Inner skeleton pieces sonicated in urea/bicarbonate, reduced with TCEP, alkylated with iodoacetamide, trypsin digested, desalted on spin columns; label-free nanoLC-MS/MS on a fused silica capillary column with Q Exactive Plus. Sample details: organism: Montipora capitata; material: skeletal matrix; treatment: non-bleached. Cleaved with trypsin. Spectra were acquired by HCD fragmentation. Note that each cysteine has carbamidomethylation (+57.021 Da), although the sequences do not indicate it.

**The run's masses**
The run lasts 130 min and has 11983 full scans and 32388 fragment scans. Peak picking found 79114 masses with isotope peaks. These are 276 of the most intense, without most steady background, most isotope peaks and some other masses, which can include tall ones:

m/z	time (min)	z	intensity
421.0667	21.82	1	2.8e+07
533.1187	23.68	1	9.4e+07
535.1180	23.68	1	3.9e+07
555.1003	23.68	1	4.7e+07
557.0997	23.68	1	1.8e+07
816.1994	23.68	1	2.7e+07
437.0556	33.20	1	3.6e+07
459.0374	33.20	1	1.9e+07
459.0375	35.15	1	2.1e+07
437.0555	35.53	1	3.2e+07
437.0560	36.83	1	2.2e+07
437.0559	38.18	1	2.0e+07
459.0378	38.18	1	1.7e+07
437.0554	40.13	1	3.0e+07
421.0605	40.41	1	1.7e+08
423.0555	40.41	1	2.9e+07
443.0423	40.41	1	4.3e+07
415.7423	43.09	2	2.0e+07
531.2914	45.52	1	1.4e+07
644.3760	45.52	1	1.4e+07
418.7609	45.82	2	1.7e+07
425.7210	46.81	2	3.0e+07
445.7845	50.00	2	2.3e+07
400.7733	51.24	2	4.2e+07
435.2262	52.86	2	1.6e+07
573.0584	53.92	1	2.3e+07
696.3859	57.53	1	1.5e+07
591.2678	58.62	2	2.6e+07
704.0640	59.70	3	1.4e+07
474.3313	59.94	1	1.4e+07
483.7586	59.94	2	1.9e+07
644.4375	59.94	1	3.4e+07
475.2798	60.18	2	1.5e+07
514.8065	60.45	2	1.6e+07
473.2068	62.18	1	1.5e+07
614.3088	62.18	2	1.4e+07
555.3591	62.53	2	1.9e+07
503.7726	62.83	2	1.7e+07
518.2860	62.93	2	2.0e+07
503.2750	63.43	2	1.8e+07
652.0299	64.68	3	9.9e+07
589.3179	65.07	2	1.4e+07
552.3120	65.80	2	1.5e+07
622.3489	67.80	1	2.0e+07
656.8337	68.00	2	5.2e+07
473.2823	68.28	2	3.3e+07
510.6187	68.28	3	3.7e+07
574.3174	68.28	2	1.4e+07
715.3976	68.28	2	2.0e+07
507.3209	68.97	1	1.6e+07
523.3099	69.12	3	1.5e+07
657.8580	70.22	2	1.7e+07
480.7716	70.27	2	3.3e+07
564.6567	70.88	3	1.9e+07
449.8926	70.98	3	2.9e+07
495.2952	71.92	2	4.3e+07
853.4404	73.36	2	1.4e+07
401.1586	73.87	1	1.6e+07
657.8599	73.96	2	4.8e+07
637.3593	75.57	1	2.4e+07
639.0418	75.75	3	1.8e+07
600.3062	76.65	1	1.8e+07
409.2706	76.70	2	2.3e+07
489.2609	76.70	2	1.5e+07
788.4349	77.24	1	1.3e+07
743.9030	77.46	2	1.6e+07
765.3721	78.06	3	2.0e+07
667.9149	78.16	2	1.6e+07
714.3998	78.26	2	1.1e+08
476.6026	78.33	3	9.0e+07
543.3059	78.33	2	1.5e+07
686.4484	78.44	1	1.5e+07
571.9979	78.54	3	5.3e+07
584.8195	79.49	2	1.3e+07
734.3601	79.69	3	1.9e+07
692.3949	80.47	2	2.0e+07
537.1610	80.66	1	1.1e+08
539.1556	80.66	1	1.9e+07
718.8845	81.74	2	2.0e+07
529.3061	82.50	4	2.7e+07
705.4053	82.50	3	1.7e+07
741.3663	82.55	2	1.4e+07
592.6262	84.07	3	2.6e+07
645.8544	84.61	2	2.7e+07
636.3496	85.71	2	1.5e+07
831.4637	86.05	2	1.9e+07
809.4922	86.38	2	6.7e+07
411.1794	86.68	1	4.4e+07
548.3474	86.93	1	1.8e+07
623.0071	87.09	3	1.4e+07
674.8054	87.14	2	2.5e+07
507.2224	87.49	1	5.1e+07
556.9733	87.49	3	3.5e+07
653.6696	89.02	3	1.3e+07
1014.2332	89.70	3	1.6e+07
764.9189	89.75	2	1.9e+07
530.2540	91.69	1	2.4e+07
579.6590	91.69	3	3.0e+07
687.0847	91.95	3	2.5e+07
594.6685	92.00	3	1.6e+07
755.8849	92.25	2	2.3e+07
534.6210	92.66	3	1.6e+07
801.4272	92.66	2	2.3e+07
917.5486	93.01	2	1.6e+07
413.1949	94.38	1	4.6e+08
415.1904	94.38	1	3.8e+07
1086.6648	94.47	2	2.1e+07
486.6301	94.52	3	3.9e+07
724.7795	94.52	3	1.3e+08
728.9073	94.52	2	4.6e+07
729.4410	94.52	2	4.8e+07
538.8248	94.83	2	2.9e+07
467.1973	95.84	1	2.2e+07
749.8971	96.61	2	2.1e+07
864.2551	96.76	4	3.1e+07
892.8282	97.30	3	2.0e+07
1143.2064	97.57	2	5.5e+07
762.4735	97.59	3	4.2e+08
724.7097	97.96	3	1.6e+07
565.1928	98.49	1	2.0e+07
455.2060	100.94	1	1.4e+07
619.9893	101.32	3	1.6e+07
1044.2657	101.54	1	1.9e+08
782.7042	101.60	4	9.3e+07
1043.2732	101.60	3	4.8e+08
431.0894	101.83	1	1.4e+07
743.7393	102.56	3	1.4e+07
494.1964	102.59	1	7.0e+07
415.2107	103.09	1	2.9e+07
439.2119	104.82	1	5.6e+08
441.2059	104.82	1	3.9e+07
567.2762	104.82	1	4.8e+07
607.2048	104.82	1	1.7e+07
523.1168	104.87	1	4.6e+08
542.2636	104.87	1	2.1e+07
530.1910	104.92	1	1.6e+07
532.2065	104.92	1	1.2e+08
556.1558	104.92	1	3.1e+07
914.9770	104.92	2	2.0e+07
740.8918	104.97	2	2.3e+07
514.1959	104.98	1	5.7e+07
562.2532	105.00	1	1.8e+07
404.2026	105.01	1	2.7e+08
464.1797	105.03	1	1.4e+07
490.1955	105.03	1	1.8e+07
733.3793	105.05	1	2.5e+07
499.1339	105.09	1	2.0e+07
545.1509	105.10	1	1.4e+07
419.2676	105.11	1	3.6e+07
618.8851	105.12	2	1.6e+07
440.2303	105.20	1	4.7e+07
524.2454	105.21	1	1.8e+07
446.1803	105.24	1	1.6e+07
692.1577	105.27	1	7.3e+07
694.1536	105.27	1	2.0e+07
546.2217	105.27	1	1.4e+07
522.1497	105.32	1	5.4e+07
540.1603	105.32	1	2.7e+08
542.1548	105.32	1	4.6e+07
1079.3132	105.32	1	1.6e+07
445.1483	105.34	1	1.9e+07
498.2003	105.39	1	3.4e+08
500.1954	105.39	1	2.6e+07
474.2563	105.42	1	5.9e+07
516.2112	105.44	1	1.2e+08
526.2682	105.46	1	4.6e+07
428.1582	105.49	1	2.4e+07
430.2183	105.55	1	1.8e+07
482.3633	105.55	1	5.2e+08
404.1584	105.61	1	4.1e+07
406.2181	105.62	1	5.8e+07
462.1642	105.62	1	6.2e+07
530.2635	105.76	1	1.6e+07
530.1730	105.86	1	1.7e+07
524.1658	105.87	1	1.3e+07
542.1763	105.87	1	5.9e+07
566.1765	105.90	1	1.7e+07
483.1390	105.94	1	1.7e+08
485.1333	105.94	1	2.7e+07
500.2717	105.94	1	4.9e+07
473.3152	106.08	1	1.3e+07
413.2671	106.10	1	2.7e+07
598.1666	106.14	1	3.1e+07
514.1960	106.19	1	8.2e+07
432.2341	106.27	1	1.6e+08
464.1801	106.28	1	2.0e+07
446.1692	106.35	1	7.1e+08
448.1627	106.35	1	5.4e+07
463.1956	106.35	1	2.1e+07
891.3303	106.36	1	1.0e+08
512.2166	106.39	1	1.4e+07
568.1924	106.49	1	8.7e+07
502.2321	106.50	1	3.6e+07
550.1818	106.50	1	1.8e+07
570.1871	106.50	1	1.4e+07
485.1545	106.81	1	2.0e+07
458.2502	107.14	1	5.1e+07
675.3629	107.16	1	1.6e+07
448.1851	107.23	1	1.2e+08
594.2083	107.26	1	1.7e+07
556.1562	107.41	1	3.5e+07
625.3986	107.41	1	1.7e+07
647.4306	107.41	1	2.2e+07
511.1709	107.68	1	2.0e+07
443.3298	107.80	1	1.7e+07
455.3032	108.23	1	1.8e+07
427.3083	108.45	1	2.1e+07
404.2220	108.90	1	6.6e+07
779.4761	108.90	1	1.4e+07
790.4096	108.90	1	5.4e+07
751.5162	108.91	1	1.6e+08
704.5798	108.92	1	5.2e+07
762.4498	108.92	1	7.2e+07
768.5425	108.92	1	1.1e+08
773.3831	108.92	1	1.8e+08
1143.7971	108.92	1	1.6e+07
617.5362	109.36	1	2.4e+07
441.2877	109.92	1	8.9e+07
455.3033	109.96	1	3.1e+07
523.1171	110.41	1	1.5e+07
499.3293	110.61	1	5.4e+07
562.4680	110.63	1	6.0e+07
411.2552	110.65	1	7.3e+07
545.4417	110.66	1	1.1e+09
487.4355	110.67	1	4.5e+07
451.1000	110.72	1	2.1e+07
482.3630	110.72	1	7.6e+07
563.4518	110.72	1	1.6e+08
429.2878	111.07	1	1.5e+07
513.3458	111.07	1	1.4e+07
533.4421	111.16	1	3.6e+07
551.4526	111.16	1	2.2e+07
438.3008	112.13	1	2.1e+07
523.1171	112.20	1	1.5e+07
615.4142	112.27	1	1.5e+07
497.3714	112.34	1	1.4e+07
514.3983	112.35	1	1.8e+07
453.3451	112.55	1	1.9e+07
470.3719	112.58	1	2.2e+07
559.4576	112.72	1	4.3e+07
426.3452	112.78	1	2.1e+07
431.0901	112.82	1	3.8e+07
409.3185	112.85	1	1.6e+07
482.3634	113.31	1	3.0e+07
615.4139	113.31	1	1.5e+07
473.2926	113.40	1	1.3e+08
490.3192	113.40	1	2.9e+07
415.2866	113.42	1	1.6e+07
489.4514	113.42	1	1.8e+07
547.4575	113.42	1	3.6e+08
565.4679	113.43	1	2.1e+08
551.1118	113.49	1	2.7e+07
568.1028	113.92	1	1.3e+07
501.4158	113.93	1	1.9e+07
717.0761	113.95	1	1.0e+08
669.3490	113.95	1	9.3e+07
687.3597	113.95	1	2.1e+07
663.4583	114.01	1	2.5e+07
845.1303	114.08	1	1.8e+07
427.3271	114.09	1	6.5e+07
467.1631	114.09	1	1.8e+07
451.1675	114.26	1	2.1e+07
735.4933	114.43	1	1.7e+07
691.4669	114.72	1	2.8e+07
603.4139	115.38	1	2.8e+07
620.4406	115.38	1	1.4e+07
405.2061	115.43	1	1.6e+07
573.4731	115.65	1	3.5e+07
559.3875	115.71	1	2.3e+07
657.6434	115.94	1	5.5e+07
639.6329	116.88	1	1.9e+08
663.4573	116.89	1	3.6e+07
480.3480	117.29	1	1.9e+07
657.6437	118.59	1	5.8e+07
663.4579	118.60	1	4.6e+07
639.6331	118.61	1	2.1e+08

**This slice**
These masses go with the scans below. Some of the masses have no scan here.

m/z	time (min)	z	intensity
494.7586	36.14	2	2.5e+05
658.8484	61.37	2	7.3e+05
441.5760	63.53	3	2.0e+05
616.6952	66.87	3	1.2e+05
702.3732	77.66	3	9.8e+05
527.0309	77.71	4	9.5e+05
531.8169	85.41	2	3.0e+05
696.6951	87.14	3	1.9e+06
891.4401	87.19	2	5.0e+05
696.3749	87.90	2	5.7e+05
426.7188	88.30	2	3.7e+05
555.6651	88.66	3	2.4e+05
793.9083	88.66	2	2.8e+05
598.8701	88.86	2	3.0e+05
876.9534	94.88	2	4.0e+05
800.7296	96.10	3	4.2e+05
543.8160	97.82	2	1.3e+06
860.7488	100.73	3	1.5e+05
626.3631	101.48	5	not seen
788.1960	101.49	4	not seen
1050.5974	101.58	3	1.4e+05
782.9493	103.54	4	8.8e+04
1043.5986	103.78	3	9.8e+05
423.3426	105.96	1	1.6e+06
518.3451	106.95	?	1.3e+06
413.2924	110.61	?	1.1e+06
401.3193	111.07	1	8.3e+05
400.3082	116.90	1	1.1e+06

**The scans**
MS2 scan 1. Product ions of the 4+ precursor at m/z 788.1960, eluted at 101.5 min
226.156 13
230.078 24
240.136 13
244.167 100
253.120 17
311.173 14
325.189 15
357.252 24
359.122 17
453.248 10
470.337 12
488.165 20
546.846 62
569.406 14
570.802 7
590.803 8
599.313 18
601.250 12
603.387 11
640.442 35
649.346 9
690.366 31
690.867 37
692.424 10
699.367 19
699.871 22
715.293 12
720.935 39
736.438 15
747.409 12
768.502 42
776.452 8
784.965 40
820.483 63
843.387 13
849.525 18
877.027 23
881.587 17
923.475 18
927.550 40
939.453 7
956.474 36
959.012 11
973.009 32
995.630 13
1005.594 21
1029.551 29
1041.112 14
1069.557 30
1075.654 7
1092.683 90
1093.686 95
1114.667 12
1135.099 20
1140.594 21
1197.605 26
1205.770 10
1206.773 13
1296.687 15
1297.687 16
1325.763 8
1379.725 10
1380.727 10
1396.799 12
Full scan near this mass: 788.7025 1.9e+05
Peptide call: unidentified

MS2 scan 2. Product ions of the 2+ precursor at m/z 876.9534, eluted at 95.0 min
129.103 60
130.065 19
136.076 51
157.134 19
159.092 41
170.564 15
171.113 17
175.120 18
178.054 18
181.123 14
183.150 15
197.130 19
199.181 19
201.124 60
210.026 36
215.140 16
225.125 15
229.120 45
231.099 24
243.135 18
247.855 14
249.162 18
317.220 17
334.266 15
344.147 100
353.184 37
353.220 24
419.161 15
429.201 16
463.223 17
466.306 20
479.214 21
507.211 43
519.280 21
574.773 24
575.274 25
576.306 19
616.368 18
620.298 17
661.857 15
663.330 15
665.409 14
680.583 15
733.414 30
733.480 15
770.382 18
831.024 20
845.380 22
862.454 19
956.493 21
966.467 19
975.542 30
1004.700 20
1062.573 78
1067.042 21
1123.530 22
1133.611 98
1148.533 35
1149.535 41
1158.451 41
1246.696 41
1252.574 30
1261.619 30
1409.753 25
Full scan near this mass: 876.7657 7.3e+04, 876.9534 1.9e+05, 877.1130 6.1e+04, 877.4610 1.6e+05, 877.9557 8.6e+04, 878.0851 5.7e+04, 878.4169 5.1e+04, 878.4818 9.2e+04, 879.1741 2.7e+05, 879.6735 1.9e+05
Peptide call: DLDYLASLETLDSGKL, very high, 99%
Identified fragments: 344.147 [b3], 1133.611 [y11], 1062.573 [y10], 201.124 [a2], 136.076 [imm(Y)], 229.120 [b2], 507.211 [b4], 1246.696 [y12], 733.414 [y7], 975.542 [y9], 1409.753 [y13], 519.280 [y5], 479.214 [a4], 862.454 [y8], 317.220 [y3], 620.298 [b5], 463.223 [int. DYLA]

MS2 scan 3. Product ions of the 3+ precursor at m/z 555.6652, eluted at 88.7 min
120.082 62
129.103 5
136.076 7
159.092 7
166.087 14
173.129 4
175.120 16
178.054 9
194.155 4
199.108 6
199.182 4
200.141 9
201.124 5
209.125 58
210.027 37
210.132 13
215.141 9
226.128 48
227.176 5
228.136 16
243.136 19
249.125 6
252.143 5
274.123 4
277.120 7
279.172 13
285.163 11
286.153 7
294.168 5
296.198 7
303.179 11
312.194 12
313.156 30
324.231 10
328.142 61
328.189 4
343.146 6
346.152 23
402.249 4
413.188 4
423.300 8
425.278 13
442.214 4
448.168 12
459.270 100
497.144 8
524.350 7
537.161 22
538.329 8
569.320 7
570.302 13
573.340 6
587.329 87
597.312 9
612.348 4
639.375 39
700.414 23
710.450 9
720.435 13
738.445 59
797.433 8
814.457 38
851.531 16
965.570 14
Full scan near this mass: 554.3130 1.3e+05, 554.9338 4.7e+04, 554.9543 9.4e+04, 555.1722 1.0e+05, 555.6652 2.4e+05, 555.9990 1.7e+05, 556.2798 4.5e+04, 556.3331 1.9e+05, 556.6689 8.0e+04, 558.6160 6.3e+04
Peptide call: TPLIVDVLNIQGVQR, very high, 99%
Identified fragments: 459.270 [y4], 587.329 [y5], 738.445 [b7], 639.375 [b6], 814.457 [y7], 700.414 [y6], 175.120 [y1], 228.136 [int. LN], 851.531 [b8], 965.570 [b9], 570.302 [y5-17], 425.278 [b4], 720.435 [b7-18], 312.194 [b3], 303.179 [y2], 324.231 [int. PLI], 200.141 [int. LN-28], 710.450 [a7], 797.433 [y7-17], 423.300 [int. PLIV], 538.329 [int. PLIVD], 524.350 [b5], 286.153 [y2-17], 199.108 [b2], 294.168 [y5^2+], 227.176 [int. LI], 402.249 [y3], 612.348 [y11-17^2+], 328.189 [int. IVD], 199.182 [int. LI-28]

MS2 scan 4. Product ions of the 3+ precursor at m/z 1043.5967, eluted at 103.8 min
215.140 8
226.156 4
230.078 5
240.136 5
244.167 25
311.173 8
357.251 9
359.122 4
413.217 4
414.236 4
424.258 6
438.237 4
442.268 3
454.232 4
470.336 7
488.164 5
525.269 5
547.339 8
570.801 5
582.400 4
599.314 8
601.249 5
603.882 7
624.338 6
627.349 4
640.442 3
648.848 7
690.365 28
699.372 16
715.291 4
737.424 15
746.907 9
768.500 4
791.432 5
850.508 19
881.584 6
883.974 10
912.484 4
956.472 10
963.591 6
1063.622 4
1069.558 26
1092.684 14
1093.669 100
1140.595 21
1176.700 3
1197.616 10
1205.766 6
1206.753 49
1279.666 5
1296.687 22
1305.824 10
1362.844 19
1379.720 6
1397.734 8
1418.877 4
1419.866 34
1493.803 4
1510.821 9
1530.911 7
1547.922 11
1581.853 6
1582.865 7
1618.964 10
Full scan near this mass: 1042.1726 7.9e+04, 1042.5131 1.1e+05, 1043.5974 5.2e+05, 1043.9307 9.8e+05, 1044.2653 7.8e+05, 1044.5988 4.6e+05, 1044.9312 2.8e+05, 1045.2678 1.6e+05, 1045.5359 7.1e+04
Peptide call: NDEELNKLLAGVTIAQGGVLPN[+0.9840]IQAVLLPK, very high, 98%
Identified fragments: 1093.669 [y10], 1206.753 [y11], 1419.866 [y14], 690.365 [b13-18^2+], 1069.558 [b9], 244.167 [y2], 1296.687 [b12], 1140.595 [b10], 1362.844 [y13], 699.372 [b13^2+], 1547.922 [y15], 883.974 [b17^2+], 1197.616 [b11], 956.472 [b8], 1618.964 [y16], 1305.824 [y12], 746.907 [b14-18^2+], 1510.821 [b14], 357.251 [y3], 547.339 [y10^2+], 599.314 [b11^2+], 215.140 [int. TI], 1397.734 [b13], 1530.911 [y15-17], 470.336 [y4], 648.848 [b12^2+], 1582.865 [b15 isotope], 603.882 [y11^2+], 1379.720 [b13-18], 1581.853 [b15], 881.584 [y8], 624.338 [int. PN[+0.9840]IQAV], 230.078 [b2], 1279.666 [b12-17], 525.269 [int. PN[+0.9840]IQA], 791.432 [b15^2+], 488.164 [b4], 601.249 [b5], 570.801 [b10^2+], 414.236 [int. TIAQ], 226.156 [y2-18], 359.122 [b3], 715.291 [b6], 1493.803 [b14-17], 912.484 [b18^2+], 454.232 [int. PN[+0.9840]IQ], 768.500 [y7], 640.442 [y6]

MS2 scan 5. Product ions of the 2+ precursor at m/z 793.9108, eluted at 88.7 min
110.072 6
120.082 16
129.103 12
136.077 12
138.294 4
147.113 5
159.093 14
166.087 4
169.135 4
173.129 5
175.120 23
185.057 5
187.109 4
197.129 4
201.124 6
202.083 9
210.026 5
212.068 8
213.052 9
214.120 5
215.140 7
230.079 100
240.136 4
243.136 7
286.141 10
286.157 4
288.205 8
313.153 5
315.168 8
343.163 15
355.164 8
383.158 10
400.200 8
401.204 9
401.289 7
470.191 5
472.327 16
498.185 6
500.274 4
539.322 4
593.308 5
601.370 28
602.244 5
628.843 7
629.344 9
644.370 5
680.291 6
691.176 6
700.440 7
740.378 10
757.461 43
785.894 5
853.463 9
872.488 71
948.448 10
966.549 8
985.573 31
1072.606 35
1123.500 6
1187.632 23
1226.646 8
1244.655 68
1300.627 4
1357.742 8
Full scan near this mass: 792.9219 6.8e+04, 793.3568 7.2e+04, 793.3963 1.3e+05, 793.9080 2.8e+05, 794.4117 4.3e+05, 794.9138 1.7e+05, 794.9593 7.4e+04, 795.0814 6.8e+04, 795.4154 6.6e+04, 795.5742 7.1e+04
Peptide call: DNLGDSLDGVEALIR, very high, 99%
Identified fragments: 230.079 [b2], 872.488 [y8], 1244.655 [y12], 757.461 [y7], 1072.606 [y10], 985.573 [y9], 601.370 [y5], 1187.632 [y11], 175.120 [y1], 472.327 [y4], 343.163 [b3], 383.158 [b4-17], 286.141 [int. LGD], 202.083 [a2], 213.052 [b2-17], 1226.646 [y12-18], 315.168 [a3], 288.205 [y2], 212.068 [b2-18], 1357.742 [y13], 401.289 [y3], 700.440 [y6], 201.124 [int. SL], 498.185 [b5-17], 173.129 [int. SL-28], 602.244 [b6]

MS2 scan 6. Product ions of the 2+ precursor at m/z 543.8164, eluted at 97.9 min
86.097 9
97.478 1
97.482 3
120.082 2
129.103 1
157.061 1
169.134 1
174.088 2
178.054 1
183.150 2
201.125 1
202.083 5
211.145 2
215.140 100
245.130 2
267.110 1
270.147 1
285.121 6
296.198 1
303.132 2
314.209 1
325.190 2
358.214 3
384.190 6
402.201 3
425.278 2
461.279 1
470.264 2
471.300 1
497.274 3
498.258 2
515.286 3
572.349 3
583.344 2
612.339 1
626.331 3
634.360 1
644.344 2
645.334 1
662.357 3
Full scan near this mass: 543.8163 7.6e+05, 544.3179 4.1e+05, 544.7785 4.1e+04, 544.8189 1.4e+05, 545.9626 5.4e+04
Peptide call: NSTVLFPLPV, very high, 99%
Identified fragments: 215.140 [y2], 86.097 [imm(L/I)], 384.190 [b4-18], 285.121 [b3-18], 202.083 [b2], 515.286 [b5], 497.274 [b5-18], 402.201 [b4], 662.357 [b6], 358.214 [int. LFP], 572.349 [y5], 211.145 [int. PL], 644.344 [b6-18], 120.082 [imm(F)], 425.278 [y4], 174.088 [a2], 245.130 [int. FP], 303.132 [b3], 183.150 [int. PL-28], 498.258 [b5-17], 296.198 [int. TVL-18], 201.125 [int. TV], 634.360 [a6], 645.334 [b6-17], 471.300 [int. LFPL], 314.209 [int. TVL], 461.279 [int. TVLF]

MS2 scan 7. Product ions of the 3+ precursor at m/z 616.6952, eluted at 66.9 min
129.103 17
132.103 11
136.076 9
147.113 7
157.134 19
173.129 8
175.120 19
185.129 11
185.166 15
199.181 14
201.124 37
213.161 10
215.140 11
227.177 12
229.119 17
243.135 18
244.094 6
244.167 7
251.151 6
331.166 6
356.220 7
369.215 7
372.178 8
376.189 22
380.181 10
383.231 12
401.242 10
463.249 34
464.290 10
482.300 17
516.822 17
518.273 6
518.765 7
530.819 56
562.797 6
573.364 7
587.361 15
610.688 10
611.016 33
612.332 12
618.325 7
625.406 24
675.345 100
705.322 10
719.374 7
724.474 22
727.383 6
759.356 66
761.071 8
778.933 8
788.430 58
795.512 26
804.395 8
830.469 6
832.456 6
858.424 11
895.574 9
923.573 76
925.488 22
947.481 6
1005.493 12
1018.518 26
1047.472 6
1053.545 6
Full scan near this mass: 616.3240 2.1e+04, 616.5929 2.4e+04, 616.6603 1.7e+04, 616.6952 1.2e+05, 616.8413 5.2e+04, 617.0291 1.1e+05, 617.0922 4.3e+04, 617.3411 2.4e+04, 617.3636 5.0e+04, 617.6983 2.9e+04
Peptide call: RLILEVAQHLGENTVR, high, 90%
Identified fragments: 675.345 [y6], 923.573 [b8], 788.430 [y7], 530.819 [b9^2+], 201.124 [int. TV], 463.249 [y8^2+], 611.016 [precursor-17^3+], 795.512 [b7], 625.406 [b5], 724.474 [b6], 925.488 [y8], 175.120 [y1], 243.135 [int. LE], 229.119 [int. EV], 587.361 [b10^2+], 199.181 [int. LI-28], 227.177 [int. LI], 612.332 [y11^2+], 215.140 [int. LE-28], 610.688 [precursor-18^3+], 895.574 [a8], 778.933 [b14-18^2+], 173.129 [int. TV-28], 356.220 [int. ILE], 618.325 [y5], 518.765 [y9-17^2+], 518.273 [y9-18^2+], 244.094 [int. EN], 251.151 [int. HL], 562.797 [y10^2+], 1053.545 [y9]

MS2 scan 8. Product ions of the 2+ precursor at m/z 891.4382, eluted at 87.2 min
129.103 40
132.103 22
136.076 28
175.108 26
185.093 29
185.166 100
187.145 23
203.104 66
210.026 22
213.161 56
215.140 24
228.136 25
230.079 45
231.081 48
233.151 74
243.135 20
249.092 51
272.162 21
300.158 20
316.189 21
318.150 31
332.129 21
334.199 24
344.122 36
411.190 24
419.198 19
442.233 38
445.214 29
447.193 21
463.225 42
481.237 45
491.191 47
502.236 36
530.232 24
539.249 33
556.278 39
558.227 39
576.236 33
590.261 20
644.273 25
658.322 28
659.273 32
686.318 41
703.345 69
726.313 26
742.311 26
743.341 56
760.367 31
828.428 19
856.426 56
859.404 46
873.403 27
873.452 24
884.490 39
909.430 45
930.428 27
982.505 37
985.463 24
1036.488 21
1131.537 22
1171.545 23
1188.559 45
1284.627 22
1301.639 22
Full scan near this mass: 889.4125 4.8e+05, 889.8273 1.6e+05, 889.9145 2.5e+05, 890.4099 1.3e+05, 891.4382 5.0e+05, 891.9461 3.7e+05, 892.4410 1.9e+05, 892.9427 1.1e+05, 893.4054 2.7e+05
Peptide call: VINDNFGIEEGLM[+15.9949]TTI, very high, 99%
Identified fragments: 185.166 [a2], 233.151 [y2], 703.345 [b6], 203.104 [int. TT], 856.426 [b8-17], 743.341 [b7-17], 213.161 [b2], 249.092 [int. M[+15.9949]T], 231.081 [int. M[+15.9949]T-18], 491.191 [int. NDNF], 1188.559 [b11], 909.430 [y8], 230.079 [int. ND], 481.237 [y4], 463.225 [y4-18], 686.318 [b6-17], 556.278 [b5], 442.233 [b4], 344.122 [int. NDN], 539.249 [b5-17], 318.150 [int. GLM[+15.9949]], 760.367 [b7], 185.093 [int. TT-18], 175.108 [int. TT-28], 228.136 [int. IN], 215.140 [y2-18], 334.199 [y3], 985.463 [b9-17], 873.452 [b8], 1301.639 [b12], 132.103 [y1], 1131.537 [b10], 1284.627 [b12-17], 316.189 [y3-18], 447.193 [int. EGLM[+15.9949]], 243.135 [int. IE], 300.158 [int. GIE], 419.198 [int. GLM[+15.9949]T]

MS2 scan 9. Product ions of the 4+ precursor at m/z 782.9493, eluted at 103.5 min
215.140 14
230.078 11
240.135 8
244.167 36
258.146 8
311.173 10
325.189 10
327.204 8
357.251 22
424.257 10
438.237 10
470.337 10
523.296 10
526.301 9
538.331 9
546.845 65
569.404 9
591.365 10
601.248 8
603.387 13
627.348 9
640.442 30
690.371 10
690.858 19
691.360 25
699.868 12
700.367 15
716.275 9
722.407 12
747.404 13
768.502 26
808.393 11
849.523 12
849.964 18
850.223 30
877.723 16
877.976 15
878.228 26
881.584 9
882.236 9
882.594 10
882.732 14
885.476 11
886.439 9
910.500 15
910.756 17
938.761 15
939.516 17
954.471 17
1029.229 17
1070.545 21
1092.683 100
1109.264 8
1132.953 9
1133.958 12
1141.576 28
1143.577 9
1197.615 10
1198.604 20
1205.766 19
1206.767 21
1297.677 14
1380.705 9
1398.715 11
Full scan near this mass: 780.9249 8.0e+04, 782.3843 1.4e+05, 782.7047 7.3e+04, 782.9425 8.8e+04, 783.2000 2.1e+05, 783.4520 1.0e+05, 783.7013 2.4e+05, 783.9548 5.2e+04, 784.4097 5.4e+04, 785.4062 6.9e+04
Same neutral mass as scan 4, in a different charge state and at about the same time. A modification may sit on another residue here, which would move the fragments between the two sites. Recurring here: scan 4's b2, b5, y2, y3, y4, y6, y7 and y8.
Peptide call: NDEELN[+0.9840]KLLAGVTIAQGGVLPNIQAVLLPK, high, 95%
Identified fragments: 1092.683 [y10], 546.845 [y10^2+], 244.167 [y2], 640.442 [y6], 1141.576 [b10], 768.502 [y7], 691.360 [b13-18^2+ isotope], 357.251 [y3], 1206.767 [y11 isotope], 1070.545 [b9], 1198.604 [b11], 1205.766 [y11], 690.858 [b13-18^2+], 700.367 [b13^2+ isotope], 215.140 [int. TI], 1297.677 [b12], 747.404 [b14-18^2+], 603.387 [y11^2+], 699.868 [b13^2+], 1398.715 [b13], 230.078 [b2], 424.257 [int. VLPN], 325.189 [int. LPN], 470.337 [y4], 1380.705 [b13-18], 716.275 [b6], 569.404 [y5], 881.584 [y8], 538.331 [y10-17^2+], 258.146 [int. GVT], 327.204 [int. GGVL], 240.135 [int. GVT-18], 601.248 [b5]

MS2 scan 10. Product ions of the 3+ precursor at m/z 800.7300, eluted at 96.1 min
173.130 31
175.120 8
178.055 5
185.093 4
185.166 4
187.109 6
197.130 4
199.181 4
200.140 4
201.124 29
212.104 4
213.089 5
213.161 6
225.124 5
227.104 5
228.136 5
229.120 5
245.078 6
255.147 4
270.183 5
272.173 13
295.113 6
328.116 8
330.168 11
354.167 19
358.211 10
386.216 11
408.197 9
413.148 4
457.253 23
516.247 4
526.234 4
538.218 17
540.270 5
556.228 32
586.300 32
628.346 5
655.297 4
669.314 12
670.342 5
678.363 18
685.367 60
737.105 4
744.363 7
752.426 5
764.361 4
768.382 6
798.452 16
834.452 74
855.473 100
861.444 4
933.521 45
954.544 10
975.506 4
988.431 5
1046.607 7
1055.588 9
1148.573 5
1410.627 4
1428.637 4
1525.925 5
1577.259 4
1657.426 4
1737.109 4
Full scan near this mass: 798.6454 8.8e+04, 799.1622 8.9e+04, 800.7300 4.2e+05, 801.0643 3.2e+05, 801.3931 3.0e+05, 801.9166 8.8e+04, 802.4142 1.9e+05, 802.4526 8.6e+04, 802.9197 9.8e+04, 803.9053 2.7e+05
Peptide call: SIEWDLEDLDETVGIVEANPR, very high, 99%
Identified fragments: 855.473 [y8], 685.367 [y6], 586.300 [y5], 173.130 [a2], 201.124 [b2], 457.253 [y4], 798.452 [y7], 272.173 [y2], 386.216 [y3], 330.168 [b3], 954.544 [y9], 1055.588 [y10], 175.120 [y1], 744.363 [b6], 213.161 [int. IV], 245.078 [int. ED], 229.120 [int. DL], 988.431 [b8], 270.183 [int. VGI], 1428.637 [b12-18], 516.247 [b4], 185.166 [int. IV-28], 212.104 [int. NP], 255.147 [y2-17]

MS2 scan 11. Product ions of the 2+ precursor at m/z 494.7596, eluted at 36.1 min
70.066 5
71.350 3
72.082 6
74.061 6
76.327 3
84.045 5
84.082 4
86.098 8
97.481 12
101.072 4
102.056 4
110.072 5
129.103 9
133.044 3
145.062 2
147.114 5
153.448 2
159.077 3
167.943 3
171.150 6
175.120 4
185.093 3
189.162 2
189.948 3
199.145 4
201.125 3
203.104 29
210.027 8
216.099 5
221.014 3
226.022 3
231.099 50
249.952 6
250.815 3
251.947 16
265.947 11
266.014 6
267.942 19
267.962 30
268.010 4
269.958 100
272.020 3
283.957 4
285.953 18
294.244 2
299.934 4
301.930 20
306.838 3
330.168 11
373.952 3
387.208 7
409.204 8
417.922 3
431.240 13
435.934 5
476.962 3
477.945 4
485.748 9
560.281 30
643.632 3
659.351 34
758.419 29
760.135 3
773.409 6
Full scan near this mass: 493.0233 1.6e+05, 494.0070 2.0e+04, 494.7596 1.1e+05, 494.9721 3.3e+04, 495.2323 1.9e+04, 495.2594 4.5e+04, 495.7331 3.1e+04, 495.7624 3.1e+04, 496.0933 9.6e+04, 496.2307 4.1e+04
Peptide call: TEVVEAANR, very high, 99%
Identified fragments: 231.099 [b2], 659.351 [y6], 560.281 [y5], 758.419 [y7], 203.104 [a2], 431.240 [y4], 330.168 [b3], 74.061 [a1], 72.082 [imm(V)], 84.045 [imm(E-18)], 102.056 [imm(E)], 175.120 [y1]

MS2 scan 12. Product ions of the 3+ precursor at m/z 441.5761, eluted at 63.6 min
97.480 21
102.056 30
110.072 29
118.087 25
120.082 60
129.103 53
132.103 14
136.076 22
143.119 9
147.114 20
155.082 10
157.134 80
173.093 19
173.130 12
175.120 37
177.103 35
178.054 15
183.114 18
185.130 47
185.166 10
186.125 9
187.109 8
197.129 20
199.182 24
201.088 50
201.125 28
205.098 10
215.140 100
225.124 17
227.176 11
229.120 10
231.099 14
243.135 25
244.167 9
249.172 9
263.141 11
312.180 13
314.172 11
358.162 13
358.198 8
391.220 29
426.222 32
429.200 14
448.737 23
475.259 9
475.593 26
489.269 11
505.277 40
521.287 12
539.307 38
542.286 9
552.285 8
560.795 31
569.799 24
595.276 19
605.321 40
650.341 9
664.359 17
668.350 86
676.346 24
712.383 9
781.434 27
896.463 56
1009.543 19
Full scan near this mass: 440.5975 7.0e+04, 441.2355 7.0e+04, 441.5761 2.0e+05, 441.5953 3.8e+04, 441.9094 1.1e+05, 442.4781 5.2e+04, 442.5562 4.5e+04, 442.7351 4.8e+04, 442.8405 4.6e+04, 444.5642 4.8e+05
Peptide call: LAELDIELNHR, very high, 99%
Identified fragments: 215.140 [int. EL-28], 668.350 [y5], 157.134 [a2], 896.463 [y7], 201.088 [int. AE], 185.130 [b2], 605.321 [y10^2+], 505.277 [y8^2+], 539.307 [y4], 175.120 [y1], 426.222 [y3], 560.795 [y9-18^2+], 102.056 [imm(E)], 110.072 [imm(H)], 391.220 [y6^2+], 201.125 [int. LD-28], 781.434 [y6], 243.135 [int. EL], 569.799 [y9^2+], 448.737 [y7^2+], 173.093 [int. AE-28], 1009.543 [y8], 225.124 [int. EL-18], 429.200 [int. AELD], 312.180 [y2], 358.162 [int. ELD], 314.172 [b3], 229.120 [int. LD], 542.286 [b5], 650.341 [y5-18]

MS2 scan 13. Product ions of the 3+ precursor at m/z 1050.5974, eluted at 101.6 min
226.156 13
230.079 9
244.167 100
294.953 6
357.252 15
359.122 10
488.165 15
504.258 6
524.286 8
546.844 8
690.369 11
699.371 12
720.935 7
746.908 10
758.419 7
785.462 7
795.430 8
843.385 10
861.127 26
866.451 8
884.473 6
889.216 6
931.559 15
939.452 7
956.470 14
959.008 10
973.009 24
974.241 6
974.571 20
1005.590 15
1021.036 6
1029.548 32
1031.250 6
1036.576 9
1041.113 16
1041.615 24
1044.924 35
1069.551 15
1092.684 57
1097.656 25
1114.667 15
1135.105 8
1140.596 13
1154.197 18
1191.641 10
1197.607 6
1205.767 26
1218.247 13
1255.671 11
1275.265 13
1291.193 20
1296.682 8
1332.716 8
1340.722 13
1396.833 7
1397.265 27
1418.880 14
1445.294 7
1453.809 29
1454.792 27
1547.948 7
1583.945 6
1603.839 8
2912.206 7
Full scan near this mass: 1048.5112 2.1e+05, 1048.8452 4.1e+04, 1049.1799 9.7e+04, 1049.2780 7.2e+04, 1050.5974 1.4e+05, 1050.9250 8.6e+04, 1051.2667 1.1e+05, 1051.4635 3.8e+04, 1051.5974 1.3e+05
Peptide call: unknown

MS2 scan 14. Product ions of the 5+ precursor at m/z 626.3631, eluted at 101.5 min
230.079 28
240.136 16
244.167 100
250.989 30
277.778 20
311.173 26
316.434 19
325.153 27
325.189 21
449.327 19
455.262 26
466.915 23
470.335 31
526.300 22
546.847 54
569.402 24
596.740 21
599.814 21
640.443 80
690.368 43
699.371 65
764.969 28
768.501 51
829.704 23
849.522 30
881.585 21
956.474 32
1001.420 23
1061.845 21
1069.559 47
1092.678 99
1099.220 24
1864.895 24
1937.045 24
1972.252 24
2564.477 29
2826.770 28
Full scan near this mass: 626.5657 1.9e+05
Relative to scan 9, the neutral mass is about 0.99 Da lighter. Shared peaks include that scan's y2, y4, y5, y6, y7, y8, y10 and y10^2+. Shifted by that mass, divided by the ion's charge: scan 9's b9 to 1069.559, b13^2+ to 699.371.
Peptide call: NDEELNKLLAGVTIAQGGVLPNIQAVLLPK, high, 90%
Identified fragments: 244.167 [y2], 1092.678 [y10], 640.443 [y6], 699.371 [b13^2+], 546.847 [y10^2+], 768.501 [y7], 1069.559 [b9], 690.368 [b13-18^2+], 956.474 [b8], 470.335 [y4], 230.079 [b2], 569.402 [y5], 881.585 [y8], 325.189 [int. LPN]

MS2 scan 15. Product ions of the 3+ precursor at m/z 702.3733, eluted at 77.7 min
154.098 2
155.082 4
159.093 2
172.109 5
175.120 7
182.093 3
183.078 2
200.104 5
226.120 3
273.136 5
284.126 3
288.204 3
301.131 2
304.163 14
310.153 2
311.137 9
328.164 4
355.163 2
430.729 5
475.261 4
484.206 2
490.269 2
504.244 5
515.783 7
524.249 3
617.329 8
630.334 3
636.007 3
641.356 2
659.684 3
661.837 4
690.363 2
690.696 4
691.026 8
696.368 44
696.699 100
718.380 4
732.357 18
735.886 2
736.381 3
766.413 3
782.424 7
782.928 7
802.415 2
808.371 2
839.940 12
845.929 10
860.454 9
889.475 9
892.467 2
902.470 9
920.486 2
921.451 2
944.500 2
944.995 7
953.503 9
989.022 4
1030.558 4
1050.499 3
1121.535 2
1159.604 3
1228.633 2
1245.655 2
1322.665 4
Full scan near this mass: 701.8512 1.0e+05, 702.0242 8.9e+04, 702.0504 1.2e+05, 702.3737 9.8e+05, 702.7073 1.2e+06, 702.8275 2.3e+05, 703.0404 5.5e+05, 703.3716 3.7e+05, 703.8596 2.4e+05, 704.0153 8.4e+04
Peptide call: QAQVDKLYEGLKDLAEER, very high, 99%
Identified fragments: 696.699 [precursor-17^3+], 696.368 [precursor-18^3+], 732.357 [y6], 304.163 [y2], 839.940 [y14^2+], 889.475 [y15^2+], 311.137 [b3-17], 860.454 [y7], 953.503 [y16^2+], 617.329 [y5], 782.928 [y13^2+ isotope], 515.783 [y9^2+], 782.424 [y13^2+], 175.120 [y1], 944.995 [y16-17^2+], 172.109 [a2], 504.244 [y4], 200.104 [b2], 430.729 [y7^2+], 1030.558 [y9], 661.837 [y11^2+], 989.022 [y17^2+], 718.380 [y12^2+], 328.164 [b3], 1322.665 [y11], 1159.604 [y10], 636.007 [y16^3+], 182.093 [b2-18], 766.413 [b7-17], 659.684 [y17^3+], 736.381 [b13-17^2+], 524.249 [b5-18], 944.500 [y16-18^2+], 310.153 [b3-18], 892.467 [b16-18^2+], 183.078 [b2-17], 1228.633 [b11-17], 1245.655 [b11], 735.886 [b13-18^2+]

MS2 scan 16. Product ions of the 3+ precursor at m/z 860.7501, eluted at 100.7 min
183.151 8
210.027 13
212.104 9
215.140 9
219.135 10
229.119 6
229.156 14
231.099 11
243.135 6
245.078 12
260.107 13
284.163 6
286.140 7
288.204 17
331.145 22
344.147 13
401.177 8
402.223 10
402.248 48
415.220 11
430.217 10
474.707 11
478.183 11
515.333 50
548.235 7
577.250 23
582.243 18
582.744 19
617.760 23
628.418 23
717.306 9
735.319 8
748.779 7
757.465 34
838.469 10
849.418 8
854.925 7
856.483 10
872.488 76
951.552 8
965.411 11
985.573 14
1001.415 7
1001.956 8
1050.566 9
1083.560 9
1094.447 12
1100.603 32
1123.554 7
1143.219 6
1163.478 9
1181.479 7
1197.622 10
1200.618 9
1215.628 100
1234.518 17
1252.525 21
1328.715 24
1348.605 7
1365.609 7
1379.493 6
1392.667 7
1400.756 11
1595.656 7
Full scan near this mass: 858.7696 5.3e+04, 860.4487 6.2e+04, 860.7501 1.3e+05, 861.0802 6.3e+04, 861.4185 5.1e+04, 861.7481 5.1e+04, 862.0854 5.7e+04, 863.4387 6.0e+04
Peptide call: VCAVM[+15.9949]GTTEESAIDDLDEILNIR, very high, 99%
Identified fragments: 1215.628 [y10], 872.488 [y7], 515.333 [y4], 402.248 [y3], 757.465 [y6], 1100.603 [y9], 1328.715 [y11], 628.418 [y5], 577.250 [b5], 331.145 [b3], 1252.525 [b12], 288.204 [y2], 1234.518 [b12-18], 985.573 [y8], 344.147 [int. IDD], 260.107 [b2], 1094.447 [b10], 245.078 [int. DE], 478.183 [int. CAVM[+15.9949]], 965.411 [b9], 231.099 [int. TE], 430.217 [b4], 1197.622 [y10-18], 215.140 [int. EI-28], 1163.478 [b11-18], 717.306 [b7-18], 735.319 [b7], 1181.479 [b11], 1595.656 [b15], 1365.609 [b13], 243.135 [int. EI], 229.119 [int. ID]

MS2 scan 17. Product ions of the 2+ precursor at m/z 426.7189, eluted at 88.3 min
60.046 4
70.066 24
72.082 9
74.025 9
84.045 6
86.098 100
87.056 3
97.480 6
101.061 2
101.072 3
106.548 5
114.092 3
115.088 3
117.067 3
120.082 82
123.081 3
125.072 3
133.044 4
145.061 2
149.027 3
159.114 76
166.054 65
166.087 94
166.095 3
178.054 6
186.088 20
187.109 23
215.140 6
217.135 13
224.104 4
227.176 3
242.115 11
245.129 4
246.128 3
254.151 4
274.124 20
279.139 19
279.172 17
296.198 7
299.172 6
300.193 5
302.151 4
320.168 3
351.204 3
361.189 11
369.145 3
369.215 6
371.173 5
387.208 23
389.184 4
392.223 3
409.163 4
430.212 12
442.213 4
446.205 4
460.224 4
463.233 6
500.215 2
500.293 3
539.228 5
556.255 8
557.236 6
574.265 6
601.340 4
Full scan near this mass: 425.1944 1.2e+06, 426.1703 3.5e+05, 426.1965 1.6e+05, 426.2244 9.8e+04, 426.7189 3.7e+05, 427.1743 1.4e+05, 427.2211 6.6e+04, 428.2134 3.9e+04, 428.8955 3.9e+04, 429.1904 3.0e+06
Peptide call: SGPFGQLF, low, 50%; else SGPFGQIF, low, 50%
Identified fragments under the best match: 86.098 [imm(L/I)], 166.087 [y1], 120.082 [imm(F)], 70.066 [imm(P)], 186.088 [int. GQ], 279.172 [y2], 217.135 [int. PF-28], 430.212 [int. PFGQ], 361.189 [a4], 242.115 [b3], 556.255 [b6-18], 84.045 [imm(Q-17)], 574.265 [b6], 557.236 [b6-17], 299.172 [int. GQL], 371.173 [b4-18], 60.046 [a1], 224.104 [b3-18], 389.184 [b4], 245.129 [int. PF], 302.151 [int. GPF], 446.205 [b5], 101.072 [imm(Q)], 117.067 [a2], 145.061 [b2]

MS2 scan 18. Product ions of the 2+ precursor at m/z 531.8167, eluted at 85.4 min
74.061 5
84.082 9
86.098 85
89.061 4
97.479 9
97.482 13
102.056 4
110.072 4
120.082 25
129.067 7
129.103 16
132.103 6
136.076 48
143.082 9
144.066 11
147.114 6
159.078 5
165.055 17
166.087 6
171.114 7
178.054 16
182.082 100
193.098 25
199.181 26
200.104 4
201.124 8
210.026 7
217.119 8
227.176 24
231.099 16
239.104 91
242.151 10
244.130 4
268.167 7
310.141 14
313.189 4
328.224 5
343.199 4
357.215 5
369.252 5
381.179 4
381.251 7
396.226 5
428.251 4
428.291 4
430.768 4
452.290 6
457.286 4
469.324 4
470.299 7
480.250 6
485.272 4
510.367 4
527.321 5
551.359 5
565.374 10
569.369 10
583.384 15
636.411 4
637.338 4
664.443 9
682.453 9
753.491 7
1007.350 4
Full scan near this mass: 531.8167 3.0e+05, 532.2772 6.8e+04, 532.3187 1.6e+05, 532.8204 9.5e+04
Peptide call: LLLTAAVAAGY, very high, 99%
Identified fragments: 182.082 [y1], 239.104 [y2], 86.098 [imm(L/I)], 136.076 [imm(Y)], 199.181 [a2], 227.176 [b2], 583.384 [b6], 310.141 [y3], 242.151 [int. AAV], 565.374 [b6-18], 682.453 [b7], 664.443 [b7-18], 143.082 [int. AA], 171.114 [int. AV], 129.067 [int. AG], 753.491 [b8], 480.250 [y5], 357.215 [int. LTAA], 74.061 [imm(T)], 328.224 [int. LLT], 200.104 [int. AAG], 343.199 [int. TAAV], 313.189 [int. AAVA], 244.130 [int. TAA], 381.179 [y4]

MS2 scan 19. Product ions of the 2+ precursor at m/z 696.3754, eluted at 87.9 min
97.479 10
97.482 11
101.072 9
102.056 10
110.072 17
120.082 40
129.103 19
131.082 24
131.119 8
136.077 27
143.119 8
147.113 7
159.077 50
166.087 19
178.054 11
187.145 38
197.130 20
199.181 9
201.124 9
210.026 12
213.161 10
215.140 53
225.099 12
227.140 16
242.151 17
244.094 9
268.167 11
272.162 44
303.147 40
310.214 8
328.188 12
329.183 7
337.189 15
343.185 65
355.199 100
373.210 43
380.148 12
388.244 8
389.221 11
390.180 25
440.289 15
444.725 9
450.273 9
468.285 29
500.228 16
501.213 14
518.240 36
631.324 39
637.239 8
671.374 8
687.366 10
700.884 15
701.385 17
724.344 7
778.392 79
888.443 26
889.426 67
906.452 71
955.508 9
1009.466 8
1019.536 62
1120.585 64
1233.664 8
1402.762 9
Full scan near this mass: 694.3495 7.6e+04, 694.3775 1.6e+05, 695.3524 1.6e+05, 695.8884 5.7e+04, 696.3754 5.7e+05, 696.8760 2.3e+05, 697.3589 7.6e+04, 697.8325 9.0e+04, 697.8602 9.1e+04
Peptide call: SALTIQFIQSHF, very high, 99%
Identified fragments: 355.199 [b4-18], 778.392 [y6], 906.452 [y7], 889.426 [y7-17], 1120.585 [y9], 1019.536 [y8], 215.140 [int. LT], 159.077 [b2], 272.162 [b3], 373.210 [b4], 303.147 [y2], 120.082 [imm(F)], 631.324 [y5], 187.145 [int. LT-28], 518.240 [y4], 468.285 [b5-18], 888.443 [y7-18], 390.180 [y3], 131.082 [a2], 197.130 [int. LT-18], 166.087 [y1], 242.151 [int. IQ], 110.072 [imm(H)], 500.228 [y4-18], 501.213 [y4-17], 225.099 [int. SH], 389.221 [int. IQF], 687.366 [precursor-18^2+], 444.725 [y7-18^2+], 101.072 [imm(Q)], 1233.664 [y10], 329.183 [int. IQS]

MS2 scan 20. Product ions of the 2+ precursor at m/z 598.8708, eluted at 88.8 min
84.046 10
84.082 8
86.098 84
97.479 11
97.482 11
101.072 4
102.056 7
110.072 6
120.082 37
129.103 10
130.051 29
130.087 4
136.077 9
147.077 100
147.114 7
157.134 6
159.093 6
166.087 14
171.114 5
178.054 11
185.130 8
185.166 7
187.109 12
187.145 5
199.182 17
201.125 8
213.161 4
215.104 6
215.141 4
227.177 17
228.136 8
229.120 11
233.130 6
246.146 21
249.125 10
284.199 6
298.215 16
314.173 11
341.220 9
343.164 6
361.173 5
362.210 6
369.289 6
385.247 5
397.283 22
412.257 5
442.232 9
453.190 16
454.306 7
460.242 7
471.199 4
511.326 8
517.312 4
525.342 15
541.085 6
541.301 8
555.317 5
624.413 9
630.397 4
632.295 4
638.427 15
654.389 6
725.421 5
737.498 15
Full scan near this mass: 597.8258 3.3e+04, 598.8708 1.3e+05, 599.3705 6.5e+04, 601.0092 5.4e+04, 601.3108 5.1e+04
Peptide call: IIAVIGAVVDVQ, very high, 99%
Identified fragments: 147.077 [y1], 86.098 [imm(L/I)], 130.051 [y1-17], 397.283 [b4], 246.146 [y2], 199.182 [a2], 227.177 [b2], 298.215 [b3], 737.498 [b8], 638.427 [b7], 187.109 [int. VD-28], 314.173 [int. VVD], 229.120 [y2-17], 84.046 [imm(Q-17)], 442.232 [y4-18], 341.220 [int. AVIG], 541.301 [y5-18], 185.130 [int. IA], 228.136 [y2-18], 460.242 [y4], 185.166 [int. VI-28], 284.199 [int. IAV], 215.104 [int. VD], 157.134 [int. IA-28], 343.164 [y3-18], 369.289 [a4], 361.173 [y3], 171.114 [int. AV], 101.072 [imm(Q)], 213.161 [int. VI]

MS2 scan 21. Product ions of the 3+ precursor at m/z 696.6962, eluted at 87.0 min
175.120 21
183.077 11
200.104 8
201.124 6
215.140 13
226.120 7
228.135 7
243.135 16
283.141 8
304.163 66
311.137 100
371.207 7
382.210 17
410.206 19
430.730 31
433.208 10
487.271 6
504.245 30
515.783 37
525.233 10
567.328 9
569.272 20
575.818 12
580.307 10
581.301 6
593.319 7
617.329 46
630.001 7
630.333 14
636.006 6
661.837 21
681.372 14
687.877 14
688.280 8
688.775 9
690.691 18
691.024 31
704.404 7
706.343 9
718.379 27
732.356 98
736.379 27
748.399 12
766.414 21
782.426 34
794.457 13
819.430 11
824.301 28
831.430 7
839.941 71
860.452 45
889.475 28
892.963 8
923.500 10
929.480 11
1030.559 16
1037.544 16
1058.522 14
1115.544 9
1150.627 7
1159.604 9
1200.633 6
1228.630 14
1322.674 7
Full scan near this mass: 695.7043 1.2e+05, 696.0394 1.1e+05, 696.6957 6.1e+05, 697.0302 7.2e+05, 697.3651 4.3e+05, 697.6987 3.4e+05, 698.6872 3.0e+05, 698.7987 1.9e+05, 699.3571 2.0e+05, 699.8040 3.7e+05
Against scan 15, this peptide measures about 17.03 Da lighter. Shared peaks include that scan's y10, y11, y11^2+, y12^2+, y13^2+, y14^2+, y15^2+ and y16^3+. Moved by the same mass: scan 15's b2 to 183.077, b3 to 311.137, b11 to 1228.630.
Peptide call: [-17.0265]-QAQVDKLYEGLKDLAEER, very high, 99%
Identified fragments: 311.137 [b3], 732.356 [y6], 839.941 [y14^2+], 304.163 [y2], 617.329 [y5], 860.452 [y7], 515.783 [y9^2+], 782.426 [y13^2+], 430.730 [y7^2+], 691.024 [precursor-17^3+], 504.245 [y4], 889.475 [y15^2+], 718.379 [y12^2+], 736.379 [b13^2+], 175.120 [y1], 661.837 [y11^2+], 766.414 [b7], 410.206 [b4], 690.691 [precursor-18^3+], 382.210 [a4], 1030.559 [y9], 1228.630 [b11], 1058.522 [b9], 748.399 [b7-18], 929.480 [b8], 183.077 [b2], 819.430 [b15-18^2+], 433.208 [y3], 580.307 [y10^2+], 525.233 [b5], 1159.604 [y10], 1115.544 [b10], 283.141 [a3], 200.104 [int. AQ], 892.963 [b16^2+], 228.135 [int. QV], 1322.674 [y11], 831.430 [y14-17^2+], 593.319 [y15^3+], 636.006 [y16^3+], 1200.633 [a11], 487.271 [y8^2+]

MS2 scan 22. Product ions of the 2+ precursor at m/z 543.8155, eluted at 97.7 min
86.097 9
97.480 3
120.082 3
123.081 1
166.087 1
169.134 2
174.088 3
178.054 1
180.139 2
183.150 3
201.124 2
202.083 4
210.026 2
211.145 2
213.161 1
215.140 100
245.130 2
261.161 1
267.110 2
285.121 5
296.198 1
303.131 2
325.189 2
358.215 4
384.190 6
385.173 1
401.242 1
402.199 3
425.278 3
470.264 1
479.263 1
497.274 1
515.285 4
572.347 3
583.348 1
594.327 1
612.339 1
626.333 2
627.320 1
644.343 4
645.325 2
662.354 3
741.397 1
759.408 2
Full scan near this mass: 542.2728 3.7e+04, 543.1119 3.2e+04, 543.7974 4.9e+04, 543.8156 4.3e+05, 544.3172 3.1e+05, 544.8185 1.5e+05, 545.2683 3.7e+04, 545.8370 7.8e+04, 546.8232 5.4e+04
The same precursor as scan 6 and at about the same time. Shared peaks include that scan's b2, b3, b4, b5, b6, y2, y4 and y5.
Peptide call: NSTVLFPLPV, very high, 99%
Identified fragments: 215.140 [y2], 86.097 [imm(L/I)], 384.190 [b4-18], 285.121 [b3-18], 358.215 [int. LFP], 202.083 [b2], 644.343 [b6-18], 515.285 [b5], 120.082 [imm(F)], 572.347 [y5], 662.354 [b6], 174.088 [a2], 402.199 [b4], 183.150 [int. PL-28], 425.278 [y4], 211.145 [int. PL], 645.325 [b6-17], 245.130 [int. FP], 303.131 [b3], 759.408 [b7], 201.124 [int. TV], 497.274 [b5-18], 213.161 [int. VL], 741.397 [b7-18], 261.161 [int. LF], 385.173 [b4-17], 401.242 [int. STVL]

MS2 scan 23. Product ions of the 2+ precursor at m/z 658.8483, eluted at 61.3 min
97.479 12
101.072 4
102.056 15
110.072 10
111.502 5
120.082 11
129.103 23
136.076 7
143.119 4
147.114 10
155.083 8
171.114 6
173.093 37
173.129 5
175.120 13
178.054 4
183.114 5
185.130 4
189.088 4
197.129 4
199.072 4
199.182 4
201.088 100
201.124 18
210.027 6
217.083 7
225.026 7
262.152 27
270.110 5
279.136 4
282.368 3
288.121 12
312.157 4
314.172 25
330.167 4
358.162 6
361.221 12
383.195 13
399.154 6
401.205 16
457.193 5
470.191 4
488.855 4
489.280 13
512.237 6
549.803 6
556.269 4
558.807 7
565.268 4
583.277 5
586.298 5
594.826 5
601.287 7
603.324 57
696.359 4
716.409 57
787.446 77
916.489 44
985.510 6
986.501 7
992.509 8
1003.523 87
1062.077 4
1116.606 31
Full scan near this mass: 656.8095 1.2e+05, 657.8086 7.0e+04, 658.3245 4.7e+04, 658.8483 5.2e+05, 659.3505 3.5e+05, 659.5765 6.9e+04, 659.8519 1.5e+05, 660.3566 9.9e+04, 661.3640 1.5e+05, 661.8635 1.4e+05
Peptide call: AELSEALNQVSR, very high, 99%
Identified fragments: 201.088 [b2], 1003.523 [y9], 787.446 [y7], 603.324 [y5], 716.409 [y6], 916.489 [y8], 173.093 [a2], 1116.606 [y10], 262.152 [y2], 314.172 [b3], 201.124 [int. LS], 401.205 [b4], 102.056 [imm(E)], 489.280 [y4], 383.195 [b4-18], 175.120 [y1], 361.221 [y3], 288.121 [int. SEA], 217.083 [int. SE], 601.287 [b6], 558.807 [y10^2+], 986.501 [y9-17], 985.510 [y9-18], 512.237 [b5-18], 549.803 [y10-18^2+], 173.129 [int. LS-28], 583.277 [b6-18], 270.110 [int. SEA-18], 586.298 [y5-17], 183.114 [int. LS-18], 312.157 [int. ELS-18], 189.088 [int. SE-28], 101.072 [imm(Q)], 696.359 [b7-18], 185.130 [int. AL], 330.167 [int. ELS], 199.072 [int. SE-18]

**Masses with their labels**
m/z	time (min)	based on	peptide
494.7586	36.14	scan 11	TEVVEAANR
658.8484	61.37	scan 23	AELSEALNQVSR
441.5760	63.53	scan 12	LAELDIELNHR
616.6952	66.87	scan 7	RLILEVAQHLGENTVR
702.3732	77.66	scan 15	QAQVDKLYEGLKDLAEER
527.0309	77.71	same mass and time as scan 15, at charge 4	QAQVDKLYEGLKDLAEER
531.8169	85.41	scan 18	LLLTAAVAAGY
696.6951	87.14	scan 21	[-17.0265]-QAQVDKLYEGLKDLAEER
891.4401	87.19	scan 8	VINDNFGIEEGLM[+15.9949]TTI
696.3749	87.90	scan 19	SALTIQFIQSHF
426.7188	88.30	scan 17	SGPFGQLF (I or L uncertain)
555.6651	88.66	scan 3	TPLIVDVLNIQGVQR
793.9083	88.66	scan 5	DNLGDSLDGVEALIR
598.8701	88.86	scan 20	IIAVIGAVVDVQ
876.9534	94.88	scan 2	DLDYLASLETLDSGKL
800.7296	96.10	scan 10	SIEWDLEDLDETVGIVEANPR
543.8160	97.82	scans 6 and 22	NSTVLFPLPV
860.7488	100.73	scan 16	VCAVM[+15.9949]GTTEESAIDDLDEILNIR
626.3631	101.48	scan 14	NDEELNKLLAGVTIAQGGVLPNIQAVLLPK
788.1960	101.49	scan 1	unassigned
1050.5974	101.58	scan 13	unassigned
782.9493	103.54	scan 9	NDEELN[+0.9840]KLLAGVTIAQGGVLPNIQAVLLPK
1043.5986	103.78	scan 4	NDEELNKLLAGVTIAQGGVLPN[+0.9840]IQAVLLPK
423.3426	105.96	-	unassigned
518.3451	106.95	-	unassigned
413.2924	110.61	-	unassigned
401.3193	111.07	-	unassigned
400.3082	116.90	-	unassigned